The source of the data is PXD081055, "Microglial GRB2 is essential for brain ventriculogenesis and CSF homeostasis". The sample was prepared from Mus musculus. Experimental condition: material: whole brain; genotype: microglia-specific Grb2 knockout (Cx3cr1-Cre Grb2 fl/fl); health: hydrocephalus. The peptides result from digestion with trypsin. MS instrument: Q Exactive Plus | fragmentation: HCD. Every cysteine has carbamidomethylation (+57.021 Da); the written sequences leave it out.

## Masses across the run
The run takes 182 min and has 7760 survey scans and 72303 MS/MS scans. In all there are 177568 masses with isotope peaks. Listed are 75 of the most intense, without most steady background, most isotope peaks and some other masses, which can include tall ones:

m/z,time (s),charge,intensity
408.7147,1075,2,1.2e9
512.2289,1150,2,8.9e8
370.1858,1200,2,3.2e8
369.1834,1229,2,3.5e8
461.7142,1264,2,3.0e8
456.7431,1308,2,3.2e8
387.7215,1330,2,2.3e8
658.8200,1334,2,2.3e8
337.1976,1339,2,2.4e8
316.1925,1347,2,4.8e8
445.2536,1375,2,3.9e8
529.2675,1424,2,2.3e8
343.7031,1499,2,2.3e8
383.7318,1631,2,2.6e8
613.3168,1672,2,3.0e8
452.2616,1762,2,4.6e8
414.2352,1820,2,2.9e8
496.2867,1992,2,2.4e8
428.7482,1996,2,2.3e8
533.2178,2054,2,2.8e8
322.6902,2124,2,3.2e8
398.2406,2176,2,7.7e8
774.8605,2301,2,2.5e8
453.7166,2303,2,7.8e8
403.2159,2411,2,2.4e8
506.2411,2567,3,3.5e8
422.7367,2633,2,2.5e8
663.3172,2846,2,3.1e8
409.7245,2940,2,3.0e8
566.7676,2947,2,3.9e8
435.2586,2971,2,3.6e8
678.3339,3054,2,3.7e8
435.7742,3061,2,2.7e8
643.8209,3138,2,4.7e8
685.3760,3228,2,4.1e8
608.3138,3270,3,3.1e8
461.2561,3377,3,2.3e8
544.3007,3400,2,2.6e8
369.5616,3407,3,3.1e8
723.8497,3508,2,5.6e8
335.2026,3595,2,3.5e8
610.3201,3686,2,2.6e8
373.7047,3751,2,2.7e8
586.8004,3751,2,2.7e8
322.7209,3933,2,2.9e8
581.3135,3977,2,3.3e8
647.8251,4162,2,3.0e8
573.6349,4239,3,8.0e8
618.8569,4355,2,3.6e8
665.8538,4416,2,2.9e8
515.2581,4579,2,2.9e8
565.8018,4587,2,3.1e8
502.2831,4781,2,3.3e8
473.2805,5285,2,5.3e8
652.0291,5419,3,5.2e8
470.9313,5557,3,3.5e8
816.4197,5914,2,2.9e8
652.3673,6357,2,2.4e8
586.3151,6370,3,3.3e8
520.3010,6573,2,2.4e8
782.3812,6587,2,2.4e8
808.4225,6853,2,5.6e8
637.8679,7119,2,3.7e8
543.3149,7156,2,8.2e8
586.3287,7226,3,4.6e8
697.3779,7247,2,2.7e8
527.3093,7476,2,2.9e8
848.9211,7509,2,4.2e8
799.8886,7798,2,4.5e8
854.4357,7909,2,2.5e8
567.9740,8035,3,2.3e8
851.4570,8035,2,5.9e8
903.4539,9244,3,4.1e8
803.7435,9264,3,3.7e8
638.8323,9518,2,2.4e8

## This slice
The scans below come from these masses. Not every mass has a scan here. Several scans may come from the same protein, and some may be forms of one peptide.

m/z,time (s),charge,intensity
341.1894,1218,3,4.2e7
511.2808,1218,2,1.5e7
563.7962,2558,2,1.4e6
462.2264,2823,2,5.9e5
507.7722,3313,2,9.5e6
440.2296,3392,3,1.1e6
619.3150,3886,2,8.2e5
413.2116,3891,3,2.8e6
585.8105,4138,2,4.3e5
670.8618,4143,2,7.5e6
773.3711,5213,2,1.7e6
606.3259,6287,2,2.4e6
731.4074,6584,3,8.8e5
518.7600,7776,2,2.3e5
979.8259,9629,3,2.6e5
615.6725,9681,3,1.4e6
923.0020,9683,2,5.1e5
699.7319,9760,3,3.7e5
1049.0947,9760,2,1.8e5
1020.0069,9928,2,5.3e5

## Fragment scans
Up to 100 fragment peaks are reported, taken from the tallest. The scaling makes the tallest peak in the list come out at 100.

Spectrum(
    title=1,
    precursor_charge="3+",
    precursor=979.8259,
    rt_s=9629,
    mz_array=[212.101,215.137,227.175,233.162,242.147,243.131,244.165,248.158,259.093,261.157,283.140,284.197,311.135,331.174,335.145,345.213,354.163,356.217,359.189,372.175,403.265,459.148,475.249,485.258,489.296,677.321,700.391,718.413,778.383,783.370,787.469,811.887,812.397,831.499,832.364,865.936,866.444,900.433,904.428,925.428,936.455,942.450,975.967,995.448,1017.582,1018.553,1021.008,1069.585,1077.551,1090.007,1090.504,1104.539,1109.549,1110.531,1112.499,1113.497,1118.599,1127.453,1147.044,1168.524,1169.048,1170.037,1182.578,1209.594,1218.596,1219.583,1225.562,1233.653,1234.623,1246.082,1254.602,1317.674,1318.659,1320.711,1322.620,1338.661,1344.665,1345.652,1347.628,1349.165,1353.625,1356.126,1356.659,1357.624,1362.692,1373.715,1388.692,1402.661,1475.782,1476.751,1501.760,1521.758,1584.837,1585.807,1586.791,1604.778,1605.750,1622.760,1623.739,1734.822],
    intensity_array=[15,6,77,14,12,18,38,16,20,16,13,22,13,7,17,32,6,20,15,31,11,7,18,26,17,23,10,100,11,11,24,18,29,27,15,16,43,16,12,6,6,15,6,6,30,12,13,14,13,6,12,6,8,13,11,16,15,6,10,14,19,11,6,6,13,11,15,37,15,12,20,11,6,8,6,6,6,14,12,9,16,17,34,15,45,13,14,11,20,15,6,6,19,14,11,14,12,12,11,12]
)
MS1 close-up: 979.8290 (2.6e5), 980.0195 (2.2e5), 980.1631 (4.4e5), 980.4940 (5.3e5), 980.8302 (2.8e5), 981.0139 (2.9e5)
First choice: LLGFGSALLDNVDPNPENFVGAGIIQTK + a calcium ion in place of two protons (+37.947 Da) (site open), 0.40
Protein: AP-2 complex subunit alpha-1 (Ap2a1, P17426), if the peptide is right
Ion assignments:
227.175: b2
248.158: y2
284.197: b3
359.189: y3-NH3
489.296: y4
787.469: y8
904.428: y26+++
975.967: y18++
1090.007: y20++
1090.504: y20++ 13C
1318.659: y25-H2O++
1347.628: y26-NH3++
1353.625: b13
1356.126: y26++
1373.715: y13
1584.837: y15

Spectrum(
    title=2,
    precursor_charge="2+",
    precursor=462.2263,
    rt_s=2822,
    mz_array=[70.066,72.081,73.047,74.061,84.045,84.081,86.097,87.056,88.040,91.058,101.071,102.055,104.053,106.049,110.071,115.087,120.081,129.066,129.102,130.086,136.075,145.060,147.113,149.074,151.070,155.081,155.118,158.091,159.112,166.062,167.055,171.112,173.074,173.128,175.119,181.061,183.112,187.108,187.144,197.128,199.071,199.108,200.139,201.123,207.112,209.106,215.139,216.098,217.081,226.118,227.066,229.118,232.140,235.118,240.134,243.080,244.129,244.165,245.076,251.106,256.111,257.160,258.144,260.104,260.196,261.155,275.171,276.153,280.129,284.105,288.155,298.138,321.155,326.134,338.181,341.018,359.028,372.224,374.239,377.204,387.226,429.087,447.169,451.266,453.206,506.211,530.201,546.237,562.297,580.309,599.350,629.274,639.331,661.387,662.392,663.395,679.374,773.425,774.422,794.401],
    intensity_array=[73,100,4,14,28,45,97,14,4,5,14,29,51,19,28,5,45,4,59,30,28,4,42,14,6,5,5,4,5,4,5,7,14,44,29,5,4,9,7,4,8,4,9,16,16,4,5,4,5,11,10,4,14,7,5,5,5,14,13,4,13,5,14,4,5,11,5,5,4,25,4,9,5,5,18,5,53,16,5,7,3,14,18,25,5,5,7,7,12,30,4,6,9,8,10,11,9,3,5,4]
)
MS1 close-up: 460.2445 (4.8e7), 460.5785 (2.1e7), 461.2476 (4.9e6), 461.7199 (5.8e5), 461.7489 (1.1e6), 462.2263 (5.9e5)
First choice: EDVELYR, 0.99
Protein: Apolipoprotein A-I (Apoa1, Q00623)
Ion assignments:
72.081: immonium V
84.045: immonium E-H2O
86.097: immonium L/I
88.040: immonium D
102.055: a1
136.075: immonium Y
158.091: y1-NH3
175.119: y1
217.081: a2
227.066: b2-H2O
245.076: b2
321.155: y2-NH3
326.134: b3-H2O
338.181: y2
451.266: y3
562.297: y4-H2O
580.309: y4
679.374: y5
794.401: y6

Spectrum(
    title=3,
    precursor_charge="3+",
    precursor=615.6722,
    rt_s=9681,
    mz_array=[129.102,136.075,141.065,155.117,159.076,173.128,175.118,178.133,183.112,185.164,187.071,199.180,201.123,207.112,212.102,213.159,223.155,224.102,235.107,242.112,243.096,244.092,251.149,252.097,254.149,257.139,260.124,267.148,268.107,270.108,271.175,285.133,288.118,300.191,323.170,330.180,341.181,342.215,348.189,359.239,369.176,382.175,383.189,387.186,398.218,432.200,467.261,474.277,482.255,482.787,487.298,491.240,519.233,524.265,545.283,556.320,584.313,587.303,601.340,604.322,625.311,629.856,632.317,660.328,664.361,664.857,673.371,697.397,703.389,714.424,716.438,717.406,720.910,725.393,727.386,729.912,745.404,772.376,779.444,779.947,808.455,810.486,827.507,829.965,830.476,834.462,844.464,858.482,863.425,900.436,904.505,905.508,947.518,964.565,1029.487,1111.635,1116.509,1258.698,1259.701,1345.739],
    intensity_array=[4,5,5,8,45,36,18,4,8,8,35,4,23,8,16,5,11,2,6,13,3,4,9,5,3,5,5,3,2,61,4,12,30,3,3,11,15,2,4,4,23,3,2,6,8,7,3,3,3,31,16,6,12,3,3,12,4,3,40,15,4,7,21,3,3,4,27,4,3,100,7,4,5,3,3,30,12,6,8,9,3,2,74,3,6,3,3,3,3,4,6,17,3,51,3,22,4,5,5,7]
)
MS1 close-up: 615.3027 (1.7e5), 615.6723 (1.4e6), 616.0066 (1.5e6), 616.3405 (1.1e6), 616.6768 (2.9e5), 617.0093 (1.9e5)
First choice: DATVLSFFHILNGAALR, 0.99
Protein: Leucine-rich PPR motif-containing protein, mitochondrial (Lrpprc, Q6PB66)
Ion assignments:
159.076: a2
173.128: int TV-CO
175.118: y1
183.112: int TV-H2O
185.164: int VL-CO
187.071: b2
201.123: int TV
207.112: int SF-CO
213.159: int VL
223.155: int HI-CO
235.107: int SF
251.149: int HI
257.139: int FH-CO
260.124: a3
270.108: b3-H2O
271.175: y2-NH3
285.133: int FH
288.118: b3
300.191: int VLS
330.180: int LSF-H2O
342.215: y3-NH3
348.189: int LSF
359.239: y3
369.176: b4-H2O
382.175: int SFF
387.186: b4
398.218: int FHI
432.200: int FFH
474.277: y9-NH3++
482.255: b5-H2O
482.787: y9++
487.298: y5
519.233: int SFFH
545.283: int FFHI
556.320: y10++
584.313: y6-NH3
587.303: b6
601.340: y6
629.856: y11++
664.361: y12-H2O++
664.857: y12-NH3++
673.371: y12++
697.397: y7-NH3
714.424: y7
720.910: y13-H2O++
729.912: y13++
779.444: y14++
779.947: y14++ 13C
810.486: y8-NH3
827.507: y8
829.965: y15++
863.425: b8-H2O
964.565: y9
1111.635: y10
1258.698: y11
1259.701: y11 13C
1345.739: y12

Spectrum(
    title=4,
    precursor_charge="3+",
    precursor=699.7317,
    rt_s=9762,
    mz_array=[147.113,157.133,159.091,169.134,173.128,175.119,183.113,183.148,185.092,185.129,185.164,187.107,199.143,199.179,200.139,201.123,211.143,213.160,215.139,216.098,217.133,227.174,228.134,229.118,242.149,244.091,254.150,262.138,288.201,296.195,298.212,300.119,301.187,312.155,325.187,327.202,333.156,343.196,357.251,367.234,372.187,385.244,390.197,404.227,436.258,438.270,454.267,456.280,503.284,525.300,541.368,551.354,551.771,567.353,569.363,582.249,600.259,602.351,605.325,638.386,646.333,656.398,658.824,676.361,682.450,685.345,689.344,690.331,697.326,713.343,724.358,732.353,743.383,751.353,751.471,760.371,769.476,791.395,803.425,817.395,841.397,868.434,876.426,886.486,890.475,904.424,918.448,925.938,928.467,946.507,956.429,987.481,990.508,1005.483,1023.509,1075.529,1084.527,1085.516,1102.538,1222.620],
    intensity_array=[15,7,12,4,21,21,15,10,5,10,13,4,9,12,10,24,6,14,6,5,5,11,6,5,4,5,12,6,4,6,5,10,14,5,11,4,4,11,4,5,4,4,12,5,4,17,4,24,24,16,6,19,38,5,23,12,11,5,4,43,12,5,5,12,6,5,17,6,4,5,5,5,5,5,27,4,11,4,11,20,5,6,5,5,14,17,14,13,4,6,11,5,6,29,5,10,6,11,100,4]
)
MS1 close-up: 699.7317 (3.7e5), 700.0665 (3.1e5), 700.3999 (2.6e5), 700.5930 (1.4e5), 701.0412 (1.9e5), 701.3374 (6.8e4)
First choice: LSALALLSLLPSDNSVIQDK, 0.99
Protein: Importin-11 (Ipo11, Q8K2V6)
Ion assignments:
147.113: y1
157.133: int AL-CO
173.128: a2
183.113: b2-H2O
183.148: int LP-CO
185.092: int PS
185.129: int AL
185.164: int VI-CO
187.107: int SV
199.179: int LL-CO
201.123: b2
211.143: int LP
213.160: int VI
216.098: int QD-CO
227.174: int LL
242.149: int IQ
244.091: int QD
254.150: b3-H2O
262.138: y2
298.212: int LAL
300.119: int PSD
343.196: int SALA
357.251: a4
367.234: b4-H2O
372.187: y3-H2O
385.244: b4
390.197: y3
438.270: b5-H2O
456.280: b5
503.284: y4
541.368: a6
551.354: b6-H2O
551.771: y10++
569.363: b6
600.259: int PSDNSV
602.351: y5
682.450: b7
751.471: b8-H2O
769.476: b8
803.425: y7
918.448: y8
987.481: y9-H2O
1005.483: y9
1084.527: y10-H2O
1085.516: y10-NH3
1102.538: y10

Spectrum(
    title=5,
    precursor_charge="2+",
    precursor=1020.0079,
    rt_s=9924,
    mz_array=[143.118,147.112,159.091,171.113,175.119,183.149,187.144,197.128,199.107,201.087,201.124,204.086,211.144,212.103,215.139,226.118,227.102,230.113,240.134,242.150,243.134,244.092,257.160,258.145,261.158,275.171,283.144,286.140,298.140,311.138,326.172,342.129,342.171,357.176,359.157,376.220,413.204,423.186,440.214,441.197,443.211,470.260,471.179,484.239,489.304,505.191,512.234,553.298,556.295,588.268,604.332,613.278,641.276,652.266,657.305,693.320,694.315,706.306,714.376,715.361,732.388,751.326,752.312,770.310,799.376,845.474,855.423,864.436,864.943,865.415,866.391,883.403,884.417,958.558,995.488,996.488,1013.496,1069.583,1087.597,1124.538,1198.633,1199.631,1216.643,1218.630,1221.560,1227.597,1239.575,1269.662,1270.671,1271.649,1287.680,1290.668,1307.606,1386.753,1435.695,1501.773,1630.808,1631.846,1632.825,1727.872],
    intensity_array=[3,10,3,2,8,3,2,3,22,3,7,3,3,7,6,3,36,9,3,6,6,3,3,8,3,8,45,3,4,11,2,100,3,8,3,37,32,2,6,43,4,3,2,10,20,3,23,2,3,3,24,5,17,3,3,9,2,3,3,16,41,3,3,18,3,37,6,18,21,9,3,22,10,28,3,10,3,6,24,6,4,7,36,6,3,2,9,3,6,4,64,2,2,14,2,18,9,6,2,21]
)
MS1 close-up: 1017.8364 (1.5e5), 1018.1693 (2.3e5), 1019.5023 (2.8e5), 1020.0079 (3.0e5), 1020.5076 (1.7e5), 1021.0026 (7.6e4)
First choice: FYPEDVAEELIQDITQK with an M+1 precursor, 0.90
Protein: Ezrin (Ezr, P26040)
Ion assignments:
143.118: int VA-CO
147.112: y1
171.113: int VA
187.144: int IT-CO
197.128: int IT-H2O
199.107: int PE-CO
201.087: int AE
212.103: int TQ-H2O
215.139: int IT
227.102: int PE
230.113: int TQ
242.150: int IQ
243.134: int EL
244.092: int QD
257.160: y2-H2O
258.145: y2-NH3
275.171: y2
283.144: a2
286.140: int DVA
311.138: b2
342.129: int PED
357.176: int IQD
376.220: y3
441.197: int PEDV
443.211: int AEEL
470.260: int LIQD
489.304: y4
505.191: int YPED
512.234: int PEDVA
604.332: y5
641.276: int PEDVAE
652.266: b5
714.376: y6-H2O
715.361: y6-NH3
732.388: y6
751.326: b6
845.474: y7
855.423: y15-H2O++
864.436: y15++
864.943: y15++ 13C
958.558: y8
1069.583: y9-H2O
1087.597: y9
1198.633: y10-H2O
1199.631: y10-NH3
1216.643: y10
1269.662: y11-H2O
1270.671: y11-NH3
1287.680: y11
1386.753: y12
1501.773: y13
1630.808: y14
1727.872: y15

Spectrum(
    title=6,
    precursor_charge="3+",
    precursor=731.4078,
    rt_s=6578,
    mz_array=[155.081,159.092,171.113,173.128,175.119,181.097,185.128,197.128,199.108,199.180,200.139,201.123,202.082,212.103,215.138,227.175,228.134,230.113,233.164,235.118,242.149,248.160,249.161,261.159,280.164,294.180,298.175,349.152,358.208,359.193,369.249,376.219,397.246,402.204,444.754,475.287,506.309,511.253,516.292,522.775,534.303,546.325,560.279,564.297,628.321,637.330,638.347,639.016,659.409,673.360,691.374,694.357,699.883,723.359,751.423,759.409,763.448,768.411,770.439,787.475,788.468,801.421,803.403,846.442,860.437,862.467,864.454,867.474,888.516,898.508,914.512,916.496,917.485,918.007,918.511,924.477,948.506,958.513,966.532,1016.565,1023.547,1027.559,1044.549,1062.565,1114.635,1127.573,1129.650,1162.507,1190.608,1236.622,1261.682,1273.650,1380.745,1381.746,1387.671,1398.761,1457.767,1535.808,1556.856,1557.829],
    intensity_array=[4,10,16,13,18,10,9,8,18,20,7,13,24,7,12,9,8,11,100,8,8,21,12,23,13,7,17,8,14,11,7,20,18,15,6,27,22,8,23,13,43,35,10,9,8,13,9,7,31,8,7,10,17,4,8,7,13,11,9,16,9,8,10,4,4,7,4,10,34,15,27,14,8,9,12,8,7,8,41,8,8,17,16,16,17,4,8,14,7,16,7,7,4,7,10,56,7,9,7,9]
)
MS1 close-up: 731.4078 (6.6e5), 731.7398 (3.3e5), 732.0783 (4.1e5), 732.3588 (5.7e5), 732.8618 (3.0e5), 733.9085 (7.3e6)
First choice: FLPTVVHPGDLQTQLAVQTK, 0.99
Protein: AP-2 complex subunit alpha-1 (Ap2a1, P17426)
Ion assignments:
233.164: a2
248.160: y2
261.159: b2
280.164: int PTV-H2O
298.175: int PTV
358.208: b3
359.193: y3-NH3
376.219: y3
397.246: int PTVV
475.287: y4
511.253: int PGDLQ
534.303: int PTVVH
546.325: y5
659.409: y6
691.374: y13-NH3++
699.883: y13++
759.409: y14-H2O++
768.411: y14++
770.439: y7-NH3
787.475: y7
867.474: y16++
888.516: y8
918.007: y17++
918.511: y17++ 13C
966.532: y18++
1016.565: y9
1023.547: b19++
1129.650: y10
1380.745: y13-H2O
1381.746: y13-NH3
1398.761: y13
1535.808: y14

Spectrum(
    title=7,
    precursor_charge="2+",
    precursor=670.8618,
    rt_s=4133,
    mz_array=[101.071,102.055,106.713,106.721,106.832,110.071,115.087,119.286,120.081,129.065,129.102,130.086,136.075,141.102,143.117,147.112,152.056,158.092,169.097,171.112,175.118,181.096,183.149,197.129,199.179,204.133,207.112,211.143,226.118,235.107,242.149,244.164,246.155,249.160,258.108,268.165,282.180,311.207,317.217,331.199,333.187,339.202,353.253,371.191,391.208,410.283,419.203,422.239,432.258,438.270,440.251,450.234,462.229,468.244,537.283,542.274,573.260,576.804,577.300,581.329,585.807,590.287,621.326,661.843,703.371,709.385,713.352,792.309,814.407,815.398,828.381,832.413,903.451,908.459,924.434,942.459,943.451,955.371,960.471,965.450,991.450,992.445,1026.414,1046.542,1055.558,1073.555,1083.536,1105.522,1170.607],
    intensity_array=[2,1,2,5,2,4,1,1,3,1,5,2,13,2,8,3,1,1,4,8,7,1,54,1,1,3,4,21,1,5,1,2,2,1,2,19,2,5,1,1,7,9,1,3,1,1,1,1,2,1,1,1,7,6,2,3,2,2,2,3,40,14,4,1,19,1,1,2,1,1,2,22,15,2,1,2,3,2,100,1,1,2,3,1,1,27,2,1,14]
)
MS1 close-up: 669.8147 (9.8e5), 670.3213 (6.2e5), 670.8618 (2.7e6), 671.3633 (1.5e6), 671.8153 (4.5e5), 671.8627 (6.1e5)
First choice: VAPLGAELQESAR, 0.99
Protein: Apolipoprotein A-I (Apoa1, Q00623)
Ion assignments:
101.071: immonium Q
102.055: immonium E
129.065: int GA
141.102: int AP-CO
143.117: a2
158.092: y1-NH3
169.097: int AP
171.112: b2
175.118: y1
183.149: int PL-CO
211.143: int PL
242.149: int LQ
246.155: y2
258.108: int QE
268.165: b3
282.180: int APL
333.187: y3
339.202: int APLG
371.191: int ELQ
438.270: b5
462.229: y4
468.244: int PLGAE
537.283: y10++
573.260: y5-NH3
576.804: y11-H2O++
577.300: y11-NH3++
581.329: int PLGAEL
585.807: y11++
590.287: y5
621.326: y12++
703.371: y6
814.407: y7-H2O
832.413: y7
903.451: y8
942.459: y9-H2O
943.451: y9-NH3
960.471: y9
1073.555: y10
1170.607: y11

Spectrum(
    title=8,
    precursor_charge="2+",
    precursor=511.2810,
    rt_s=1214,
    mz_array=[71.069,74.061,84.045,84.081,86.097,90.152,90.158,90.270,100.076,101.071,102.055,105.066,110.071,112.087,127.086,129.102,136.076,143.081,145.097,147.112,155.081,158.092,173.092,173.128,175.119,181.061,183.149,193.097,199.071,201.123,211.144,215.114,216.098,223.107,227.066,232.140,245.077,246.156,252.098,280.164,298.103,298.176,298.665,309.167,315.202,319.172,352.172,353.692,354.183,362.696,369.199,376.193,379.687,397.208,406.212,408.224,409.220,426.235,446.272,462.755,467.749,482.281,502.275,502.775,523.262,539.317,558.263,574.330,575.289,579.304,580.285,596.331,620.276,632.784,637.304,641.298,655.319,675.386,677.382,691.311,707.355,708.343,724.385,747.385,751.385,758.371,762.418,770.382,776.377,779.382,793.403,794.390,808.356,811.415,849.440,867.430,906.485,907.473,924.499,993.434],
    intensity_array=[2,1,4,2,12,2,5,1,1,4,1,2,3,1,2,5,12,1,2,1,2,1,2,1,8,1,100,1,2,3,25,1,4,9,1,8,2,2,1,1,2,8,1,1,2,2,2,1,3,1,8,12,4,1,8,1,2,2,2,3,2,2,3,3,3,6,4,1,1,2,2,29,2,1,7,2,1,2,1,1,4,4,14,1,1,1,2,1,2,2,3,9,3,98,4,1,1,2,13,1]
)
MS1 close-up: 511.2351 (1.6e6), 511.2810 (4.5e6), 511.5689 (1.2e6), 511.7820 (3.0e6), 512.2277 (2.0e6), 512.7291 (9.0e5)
First choice: PISQGGIHGR, 0.99
Protein: Glutamate dehydrogenase 1, mitochondrial (Glud1, P26443)
Ion assignments:
84.045: immonium Q-NH3
86.097: immonium L/I
101.071: immonium Q
110.071: immonium H
112.087: immonium R-NH3
158.092: y1-NH3
173.128: int IS-CO
175.119: y1
183.149: a2
201.123: int IS
211.144: b2
215.114: y2-NH3
216.098: int SQ
232.140: y2
280.164: b3-H2O
298.176: b3
298.665: y6++
352.172: y3-NH3
354.183: y7-NH3++
362.696: y7++
369.199: y3
397.208: y8-H2O++
406.212: y8++
408.224: b4-H2O
426.235: b4
462.755: y9++
482.281: y4
502.275: parent-H2O++
502.775: parent-H2O++ 13C
579.304: y6-NH3
596.331: y6
707.355: y7-NH3
724.385: y7
793.403: y8-H2O
794.390: y8-NH3
811.415: y8
906.485: y9-H2O
907.473: y9-NH3
924.499: y9

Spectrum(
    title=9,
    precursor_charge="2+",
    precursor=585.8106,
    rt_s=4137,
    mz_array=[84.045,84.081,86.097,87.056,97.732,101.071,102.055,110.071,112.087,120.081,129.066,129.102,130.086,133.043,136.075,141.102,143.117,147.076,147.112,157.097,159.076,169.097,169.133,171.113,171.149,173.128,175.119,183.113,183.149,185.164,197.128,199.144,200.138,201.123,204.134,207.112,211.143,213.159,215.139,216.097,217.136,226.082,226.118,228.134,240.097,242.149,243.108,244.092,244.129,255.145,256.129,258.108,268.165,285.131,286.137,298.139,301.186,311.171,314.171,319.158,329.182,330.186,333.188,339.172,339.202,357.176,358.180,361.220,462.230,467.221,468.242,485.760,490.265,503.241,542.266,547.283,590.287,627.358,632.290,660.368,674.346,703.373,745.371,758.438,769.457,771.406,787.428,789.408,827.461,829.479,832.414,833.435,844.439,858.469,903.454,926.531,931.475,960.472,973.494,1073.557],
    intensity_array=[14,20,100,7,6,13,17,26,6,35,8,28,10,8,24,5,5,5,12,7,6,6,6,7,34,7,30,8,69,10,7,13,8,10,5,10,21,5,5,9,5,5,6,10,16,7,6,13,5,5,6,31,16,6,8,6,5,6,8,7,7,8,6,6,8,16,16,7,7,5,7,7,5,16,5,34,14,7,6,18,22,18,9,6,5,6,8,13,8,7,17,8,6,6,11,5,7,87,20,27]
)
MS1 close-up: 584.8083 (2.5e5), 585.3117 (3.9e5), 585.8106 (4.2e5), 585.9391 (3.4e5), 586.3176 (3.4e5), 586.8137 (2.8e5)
Against scan 7, this peptide measures about 170.10 Da lighter. Shared peaks include scan 7's y3, y4, y5, y6, y7, y8, y9 and y10. Moved by the same mass: that scan's b5 to 268.165 (b3 here).
First choice: PLGAELQESAR, 0.99
Protein: Apolipoprotein A-I (Apoa1, Q00623)
Ion assignments:
84.045: immonium E-H2O
86.097: immonium L/I
101.071: immonium Q
102.055: immonium E
112.087: immonium R-NH3
175.119: y1
183.149: a2
211.143: b2
240.097: int GAE-H2O
242.149: int LGA
258.108: int GAE
268.165: b3
314.171: int AEL
333.188: y3
339.202: b4
462.230: y4
468.242: b5
590.287: y5
703.373: y6
832.414: y7
903.454: y8
960.472: y9
1073.557: y10

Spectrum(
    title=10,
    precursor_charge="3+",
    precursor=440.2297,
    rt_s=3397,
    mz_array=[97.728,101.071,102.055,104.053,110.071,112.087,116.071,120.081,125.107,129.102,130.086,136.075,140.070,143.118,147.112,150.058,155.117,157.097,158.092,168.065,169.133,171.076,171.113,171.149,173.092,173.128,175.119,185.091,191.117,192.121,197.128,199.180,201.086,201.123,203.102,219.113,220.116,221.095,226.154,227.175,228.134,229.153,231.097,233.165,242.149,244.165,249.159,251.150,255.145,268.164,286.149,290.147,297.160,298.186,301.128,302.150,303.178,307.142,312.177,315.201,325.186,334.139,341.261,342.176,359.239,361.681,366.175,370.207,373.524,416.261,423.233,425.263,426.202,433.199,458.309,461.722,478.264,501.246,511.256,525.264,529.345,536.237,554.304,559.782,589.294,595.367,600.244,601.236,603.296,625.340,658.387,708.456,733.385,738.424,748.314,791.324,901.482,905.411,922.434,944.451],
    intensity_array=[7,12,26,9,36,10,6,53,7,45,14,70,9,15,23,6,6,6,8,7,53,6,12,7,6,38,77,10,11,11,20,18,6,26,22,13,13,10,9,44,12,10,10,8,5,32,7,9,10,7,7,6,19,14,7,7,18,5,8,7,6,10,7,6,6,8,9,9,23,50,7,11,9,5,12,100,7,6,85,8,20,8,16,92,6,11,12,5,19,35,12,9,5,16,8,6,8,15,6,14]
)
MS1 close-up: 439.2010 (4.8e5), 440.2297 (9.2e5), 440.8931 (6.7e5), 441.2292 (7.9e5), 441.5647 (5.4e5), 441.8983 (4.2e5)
First choice: LSPVAEEFRDR, 0.99
Protein: Apolipoprotein A-I (Apoa1, Q00623)
Ion assignments:
102.055: immonium E
112.087: immonium R-NH3
120.081: immonium F
158.092: y1-NH3
173.128: a2
175.119: y1
201.123: b2
268.164: int PVA
290.147: y2
297.160: y4++
361.681: y5++
373.524: y9+++
426.202: y6++
461.722: y7++
511.256: y8++
559.782: y9++
603.296: y10++
905.411: y7-NH3
922.434: y7

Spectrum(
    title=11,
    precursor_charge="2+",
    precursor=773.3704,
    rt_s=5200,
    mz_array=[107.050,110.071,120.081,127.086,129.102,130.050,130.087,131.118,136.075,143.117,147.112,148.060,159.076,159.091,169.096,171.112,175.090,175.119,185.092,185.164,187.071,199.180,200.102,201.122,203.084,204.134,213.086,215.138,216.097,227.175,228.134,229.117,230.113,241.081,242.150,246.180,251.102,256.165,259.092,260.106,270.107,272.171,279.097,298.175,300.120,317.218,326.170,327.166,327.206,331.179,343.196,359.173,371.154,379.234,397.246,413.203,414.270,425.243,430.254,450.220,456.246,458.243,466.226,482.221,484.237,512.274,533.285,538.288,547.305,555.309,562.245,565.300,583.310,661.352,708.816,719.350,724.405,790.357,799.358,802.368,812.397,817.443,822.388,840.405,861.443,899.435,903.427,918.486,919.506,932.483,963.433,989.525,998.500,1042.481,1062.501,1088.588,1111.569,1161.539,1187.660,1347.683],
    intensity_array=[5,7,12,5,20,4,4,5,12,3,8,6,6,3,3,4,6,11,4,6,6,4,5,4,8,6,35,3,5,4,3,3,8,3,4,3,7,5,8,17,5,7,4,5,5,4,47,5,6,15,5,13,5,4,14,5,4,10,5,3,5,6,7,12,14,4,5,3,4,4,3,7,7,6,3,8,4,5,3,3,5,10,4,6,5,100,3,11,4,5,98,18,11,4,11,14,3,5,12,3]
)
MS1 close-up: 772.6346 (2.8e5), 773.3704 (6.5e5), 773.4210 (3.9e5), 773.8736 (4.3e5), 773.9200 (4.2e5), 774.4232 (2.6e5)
First choice: ASPDLVPM(ox)GEWTAR, 0.99
Protein: AP-2 complex subunit alpha-1 (Ap2a1, P17426)
Ion assignments:
159.076: b2
159.091: immonium W
175.119: y1
228.134: a3
300.120: int SPD
326.170: int PDL
371.154: b4
413.203: int SPDL
450.220: y8-CH4SO++
456.246: a5
466.226: b5-H2O
482.221: y8++
484.237: b5
533.285: y4
555.309: a6
565.300: b6-H2O
583.310: b6
719.350: y6
899.435: y8-CH4SO
963.433: y8
998.500: y9-CH4SO
1062.501: y9
Apparently also in the isolation window: AMGVVVATGVNTEIGK [z=2] - y1 147.112, b2 203.084, y2 204.134, b3 260.106, y3 317.218, b4 359.173, b5 458.243, y5 547.305, y6 661.352, y8 817.443, y9 918.486, y10 989.525, y11 1088.588, y12 1187.660

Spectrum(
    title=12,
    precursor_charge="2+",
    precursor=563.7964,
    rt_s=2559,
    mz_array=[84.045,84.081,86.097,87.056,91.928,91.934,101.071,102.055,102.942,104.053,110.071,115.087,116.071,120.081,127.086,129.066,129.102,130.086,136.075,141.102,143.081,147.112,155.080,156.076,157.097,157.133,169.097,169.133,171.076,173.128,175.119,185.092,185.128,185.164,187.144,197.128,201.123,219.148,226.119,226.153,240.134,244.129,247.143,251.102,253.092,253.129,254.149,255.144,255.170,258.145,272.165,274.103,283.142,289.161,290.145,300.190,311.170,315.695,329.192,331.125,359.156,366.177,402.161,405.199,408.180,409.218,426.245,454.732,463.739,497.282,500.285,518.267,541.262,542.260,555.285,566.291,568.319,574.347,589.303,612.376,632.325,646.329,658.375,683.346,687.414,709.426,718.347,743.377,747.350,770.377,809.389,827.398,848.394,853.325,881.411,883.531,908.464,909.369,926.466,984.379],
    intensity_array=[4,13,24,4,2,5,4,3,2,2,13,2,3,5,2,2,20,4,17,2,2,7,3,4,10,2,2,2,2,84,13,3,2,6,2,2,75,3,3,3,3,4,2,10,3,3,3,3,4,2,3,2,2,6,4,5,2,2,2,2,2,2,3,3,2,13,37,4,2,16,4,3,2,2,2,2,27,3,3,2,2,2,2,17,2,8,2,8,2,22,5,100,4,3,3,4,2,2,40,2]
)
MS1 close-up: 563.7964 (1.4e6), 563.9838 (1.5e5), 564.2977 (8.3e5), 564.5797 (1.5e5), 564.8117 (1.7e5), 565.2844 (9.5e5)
First choice: SLVGSDAAPGPR, 0.99
Protein: Complement C1q tumor necrosis factor-related protein 4 (C1qtnf4, Q8R066)
Ion assignments:
86.097: immonium L/I
115.087: int AA-CO
127.086: int PG-CO
129.102: int VG-CO
141.102: int AP-CO
143.081: int AA
155.080: int PG
157.097: int VG
169.097: int AP
173.128: a2
175.119: y1
201.123: b2
226.119: int APG
240.134: int AAP
244.129: int VGS
255.144: y2-NH3
274.103: int SDA
300.190: b3
329.192: y3
331.125: int GSDA
359.156: int VGSD
405.199: y9-H2O++
409.218: y4-NH3
426.245: y4
454.732: y10-H2O++
463.739: y10++
497.282: y5
541.262: b6-H2O
555.285: parent-NH3++
568.319: y6
683.346: y7
770.377: y8
809.389: y9-H2O
827.398: y9
908.464: y10-H2O
926.466: y10

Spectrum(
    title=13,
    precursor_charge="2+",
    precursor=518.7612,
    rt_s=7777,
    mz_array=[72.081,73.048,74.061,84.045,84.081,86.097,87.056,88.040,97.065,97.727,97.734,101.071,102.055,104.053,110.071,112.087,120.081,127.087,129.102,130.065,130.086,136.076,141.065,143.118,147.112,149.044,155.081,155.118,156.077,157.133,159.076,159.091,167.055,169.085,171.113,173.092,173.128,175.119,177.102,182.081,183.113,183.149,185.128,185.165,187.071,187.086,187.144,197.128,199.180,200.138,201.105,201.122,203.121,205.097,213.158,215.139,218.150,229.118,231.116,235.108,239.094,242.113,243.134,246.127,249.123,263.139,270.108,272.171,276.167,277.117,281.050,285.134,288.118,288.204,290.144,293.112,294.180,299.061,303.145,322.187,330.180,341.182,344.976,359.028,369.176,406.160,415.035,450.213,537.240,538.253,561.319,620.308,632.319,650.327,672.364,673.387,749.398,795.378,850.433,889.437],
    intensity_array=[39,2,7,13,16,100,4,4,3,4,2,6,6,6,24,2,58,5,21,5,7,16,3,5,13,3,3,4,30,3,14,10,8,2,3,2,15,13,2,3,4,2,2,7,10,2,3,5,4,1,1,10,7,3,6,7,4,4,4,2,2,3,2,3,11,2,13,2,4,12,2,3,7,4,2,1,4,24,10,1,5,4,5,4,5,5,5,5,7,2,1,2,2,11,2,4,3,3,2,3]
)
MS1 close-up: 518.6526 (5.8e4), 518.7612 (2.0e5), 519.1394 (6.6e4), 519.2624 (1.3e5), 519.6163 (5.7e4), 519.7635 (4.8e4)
Compared with scan 3, this peptide measures about 808.49 Da lighter. Shared peaks include that scan's b2 and b3. Shifted by that mass: that scan's y9 to 156.077 (y1 here), y10 to 303.145 (y2 here), y11 to 450.213 (y3 here), y12 to 537.240 (y4 here).
First choice: DATVLSFFH, 0.99
Protein: Leucine-rich PPR motif-containing protein, mitochondrial (Lrpprc, Q6PB66)
Ion assignments:
72.081: immonium V
74.061: immonium T
86.097: immonium L/I
88.040: a1
110.071: immonium H
120.081: immonium F
155.081: int AT-H2O
156.077: y1
159.076: a2
173.092: int AT
173.128: int TV-CO
183.113: int TV-H2O
185.165: int VL-CO
187.071: b2
201.122: int TV
213.158: int VL
235.108: int SF
270.108: b3-H2O
285.134: y2-H2O
288.118: b3
303.145: y2
369.176: b4-H2O
450.213: y3
537.240: y4
632.319: y5-H2O
650.327: y5
749.398: y6

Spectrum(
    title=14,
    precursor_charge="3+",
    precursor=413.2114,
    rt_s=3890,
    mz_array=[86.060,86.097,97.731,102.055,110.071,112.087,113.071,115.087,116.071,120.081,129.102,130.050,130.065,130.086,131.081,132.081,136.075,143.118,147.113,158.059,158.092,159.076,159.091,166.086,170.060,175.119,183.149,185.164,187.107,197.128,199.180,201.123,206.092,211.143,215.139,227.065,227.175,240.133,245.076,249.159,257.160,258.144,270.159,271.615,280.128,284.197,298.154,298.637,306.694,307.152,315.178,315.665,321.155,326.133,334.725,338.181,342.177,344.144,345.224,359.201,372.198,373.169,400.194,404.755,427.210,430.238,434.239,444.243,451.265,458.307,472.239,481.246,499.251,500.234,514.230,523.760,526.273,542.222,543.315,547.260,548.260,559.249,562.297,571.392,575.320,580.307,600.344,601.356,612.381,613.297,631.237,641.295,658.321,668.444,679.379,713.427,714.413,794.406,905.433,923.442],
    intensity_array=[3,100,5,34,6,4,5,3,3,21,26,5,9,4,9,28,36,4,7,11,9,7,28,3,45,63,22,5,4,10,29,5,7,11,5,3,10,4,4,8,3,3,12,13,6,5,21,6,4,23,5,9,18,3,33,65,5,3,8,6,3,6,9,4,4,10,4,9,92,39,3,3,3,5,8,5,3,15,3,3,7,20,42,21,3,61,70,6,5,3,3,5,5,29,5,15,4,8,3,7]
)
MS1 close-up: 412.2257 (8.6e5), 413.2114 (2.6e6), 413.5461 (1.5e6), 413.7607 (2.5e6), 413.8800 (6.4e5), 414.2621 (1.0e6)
Relative to scan 2, the neutral mass is about 314.17 Da heavier. Recurring here: that scan's y1, y2, y3, y4, y5 and y6. Shifted by that mass: scan 2's b2 to 559.249 (b4 here).
First choice: WKEDVELYR, 0.99
Protein: Apolipoprotein A-I (Apoa1, Q00623)
Ion assignments:
86.097: immonium L/I
102.055: immonium E
112.087: immonium R-NH3
136.075: immonium Y
158.092: b2++
159.091: immonium W
175.119: y1
227.065: int ED-H2O
240.133: int KE-H2O
245.076: int ED
258.144: int KE
271.615: b4-NH3++
280.128: b4++
298.154: b2-NH3
315.178: b2
321.155: y2-NH3
326.133: int EDV-H2O
338.181: y2
344.144: int EDV
373.169: int KED
434.239: y3-NH3
451.265: y3
472.239: int KEDV
526.273: y8++
542.222: b4-NH3
559.249: b4
562.297: y4-H2O
580.307: y4
641.295: b5-NH3
658.321: b5
679.379: y5
794.406: y6
905.433: y7-H2O
923.442: y7

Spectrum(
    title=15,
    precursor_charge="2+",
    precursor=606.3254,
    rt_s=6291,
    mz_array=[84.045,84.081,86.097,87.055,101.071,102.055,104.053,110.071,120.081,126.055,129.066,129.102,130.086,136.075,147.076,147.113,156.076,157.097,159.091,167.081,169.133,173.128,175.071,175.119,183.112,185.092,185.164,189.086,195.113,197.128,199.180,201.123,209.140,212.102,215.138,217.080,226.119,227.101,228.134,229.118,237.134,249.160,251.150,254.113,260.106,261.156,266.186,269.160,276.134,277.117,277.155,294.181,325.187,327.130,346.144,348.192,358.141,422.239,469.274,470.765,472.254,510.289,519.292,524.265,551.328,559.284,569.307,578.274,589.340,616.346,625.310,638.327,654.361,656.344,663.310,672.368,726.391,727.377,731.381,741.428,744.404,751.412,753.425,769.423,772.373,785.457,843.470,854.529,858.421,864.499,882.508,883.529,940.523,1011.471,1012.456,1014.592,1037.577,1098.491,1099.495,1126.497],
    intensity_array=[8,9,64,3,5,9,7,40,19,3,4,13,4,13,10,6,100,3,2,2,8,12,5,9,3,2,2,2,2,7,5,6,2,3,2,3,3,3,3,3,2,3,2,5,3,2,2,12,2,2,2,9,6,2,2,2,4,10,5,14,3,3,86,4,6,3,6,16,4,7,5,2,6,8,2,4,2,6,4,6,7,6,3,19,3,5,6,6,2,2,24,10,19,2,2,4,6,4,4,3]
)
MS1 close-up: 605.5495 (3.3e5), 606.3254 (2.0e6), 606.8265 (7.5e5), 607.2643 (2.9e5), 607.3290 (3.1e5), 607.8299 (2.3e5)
First choice: SSPPVQFSLLH, 0.99
Protein: AP-2 complex subunit alpha-1 (Ap2a1, P17426)
Ion assignments:
84.045: immonium Q-NH3
86.097: immonium L/I
101.071: immonium Q
110.071: immonium H
120.081: immonium F
147.076: a2
156.076: y1
157.097: int SP-CO
167.081: int SP-H2O
169.133: int PV-CO
173.128: int SL-CO
175.071: b2
183.112: int SL-H2O
185.092: int SP
195.113: int PP
197.128: int PV
201.123: int SL
228.134: int VQ
251.150: y2-H2O
254.113: b3-H2O
269.160: y2
276.134: int QF
294.181: int PPV
325.187: int PVQ
348.192: int FSL
422.239: y7++
469.274: y4
470.765: y8++
472.254: int PVQF
510.289: y9-H2O++
519.292: y9++
559.284: int PVQFS
569.307: int PPVQF
616.346: y5
656.344: int PPVQFS
672.368: int PVQFSL
726.391: y6-H2O
727.377: y6-NH3
744.404: y6
843.470: y7
940.523: y8
1037.577: y9

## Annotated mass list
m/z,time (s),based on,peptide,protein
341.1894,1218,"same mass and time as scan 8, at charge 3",PISQGGIHGR,Glud1
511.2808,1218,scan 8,PISQGGIHGR,Glud1
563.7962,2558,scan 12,SLVGSDAAPGPR,C1qtnf4
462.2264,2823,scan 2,EDVELYR,Apoa1
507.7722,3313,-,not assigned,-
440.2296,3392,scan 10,LSPVAEEFRDR,Apoa1
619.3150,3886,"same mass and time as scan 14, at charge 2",WKEDVELYR,Apoa1
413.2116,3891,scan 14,WKEDVELYR,Apoa1
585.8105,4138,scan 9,PLGAELQESAR,Apoa1
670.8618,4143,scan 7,VAPLGAELQESAR,Apoa1
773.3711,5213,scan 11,ASPDLVPM(ox)GEWTAR,Ap2a1
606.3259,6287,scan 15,SSPPVQFSLLH,Ap2a1
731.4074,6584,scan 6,FLPTVVHPGDLQTQLAVQTK,Ap2a1
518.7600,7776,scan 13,DATVLSFFH,Lrpprc
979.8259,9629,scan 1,"LLGFGSALLDNVDPNPENFVGAGIIQTK, carrying a calcium ion in place of two protons (+37.947 Da) at an undetermined site (only a guess)","Ap2a1, if the peptide is right"
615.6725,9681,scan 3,DATVLSFFHILNGAALR,Lrpprc
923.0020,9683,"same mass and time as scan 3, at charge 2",DATVLSFFHILNGAALR,Lrpprc
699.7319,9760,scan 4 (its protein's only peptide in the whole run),LSALALLSLLPSDNSVIQDK,Ipo11 (rests on one peptide)
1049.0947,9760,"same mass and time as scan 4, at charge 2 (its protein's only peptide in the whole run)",LSALALLSLLPSDNSVIQDK,Ipo11 (rests on one peptide)
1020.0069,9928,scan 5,FYPEDVAEELIQDITQK with an M+1 precursor,Ezr

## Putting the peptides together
- Scans 2, 7, 9, 10 and 14: 5 peptides of Apolipoprotein A-I (Apoa1, Q00623). These scans cover residues 131-139, 142-154 and 164-174 of its 264 residues.
- Scans 3 and 13: 2 peptides of Leucine-rich PPR motif-containing protein, mitochondrial (Lrpprc, Q6PB66). These scans cover residues 782-798 of its 1392 residues.
- Scans 6, 11 and 15: 3 peptides of AP-2 complex subunit alpha-1 (Ap2a1, P17426). These scans cover residues 178-191, 517-527 and 791-810 of its 977 residues. Scan 1 may belong here too.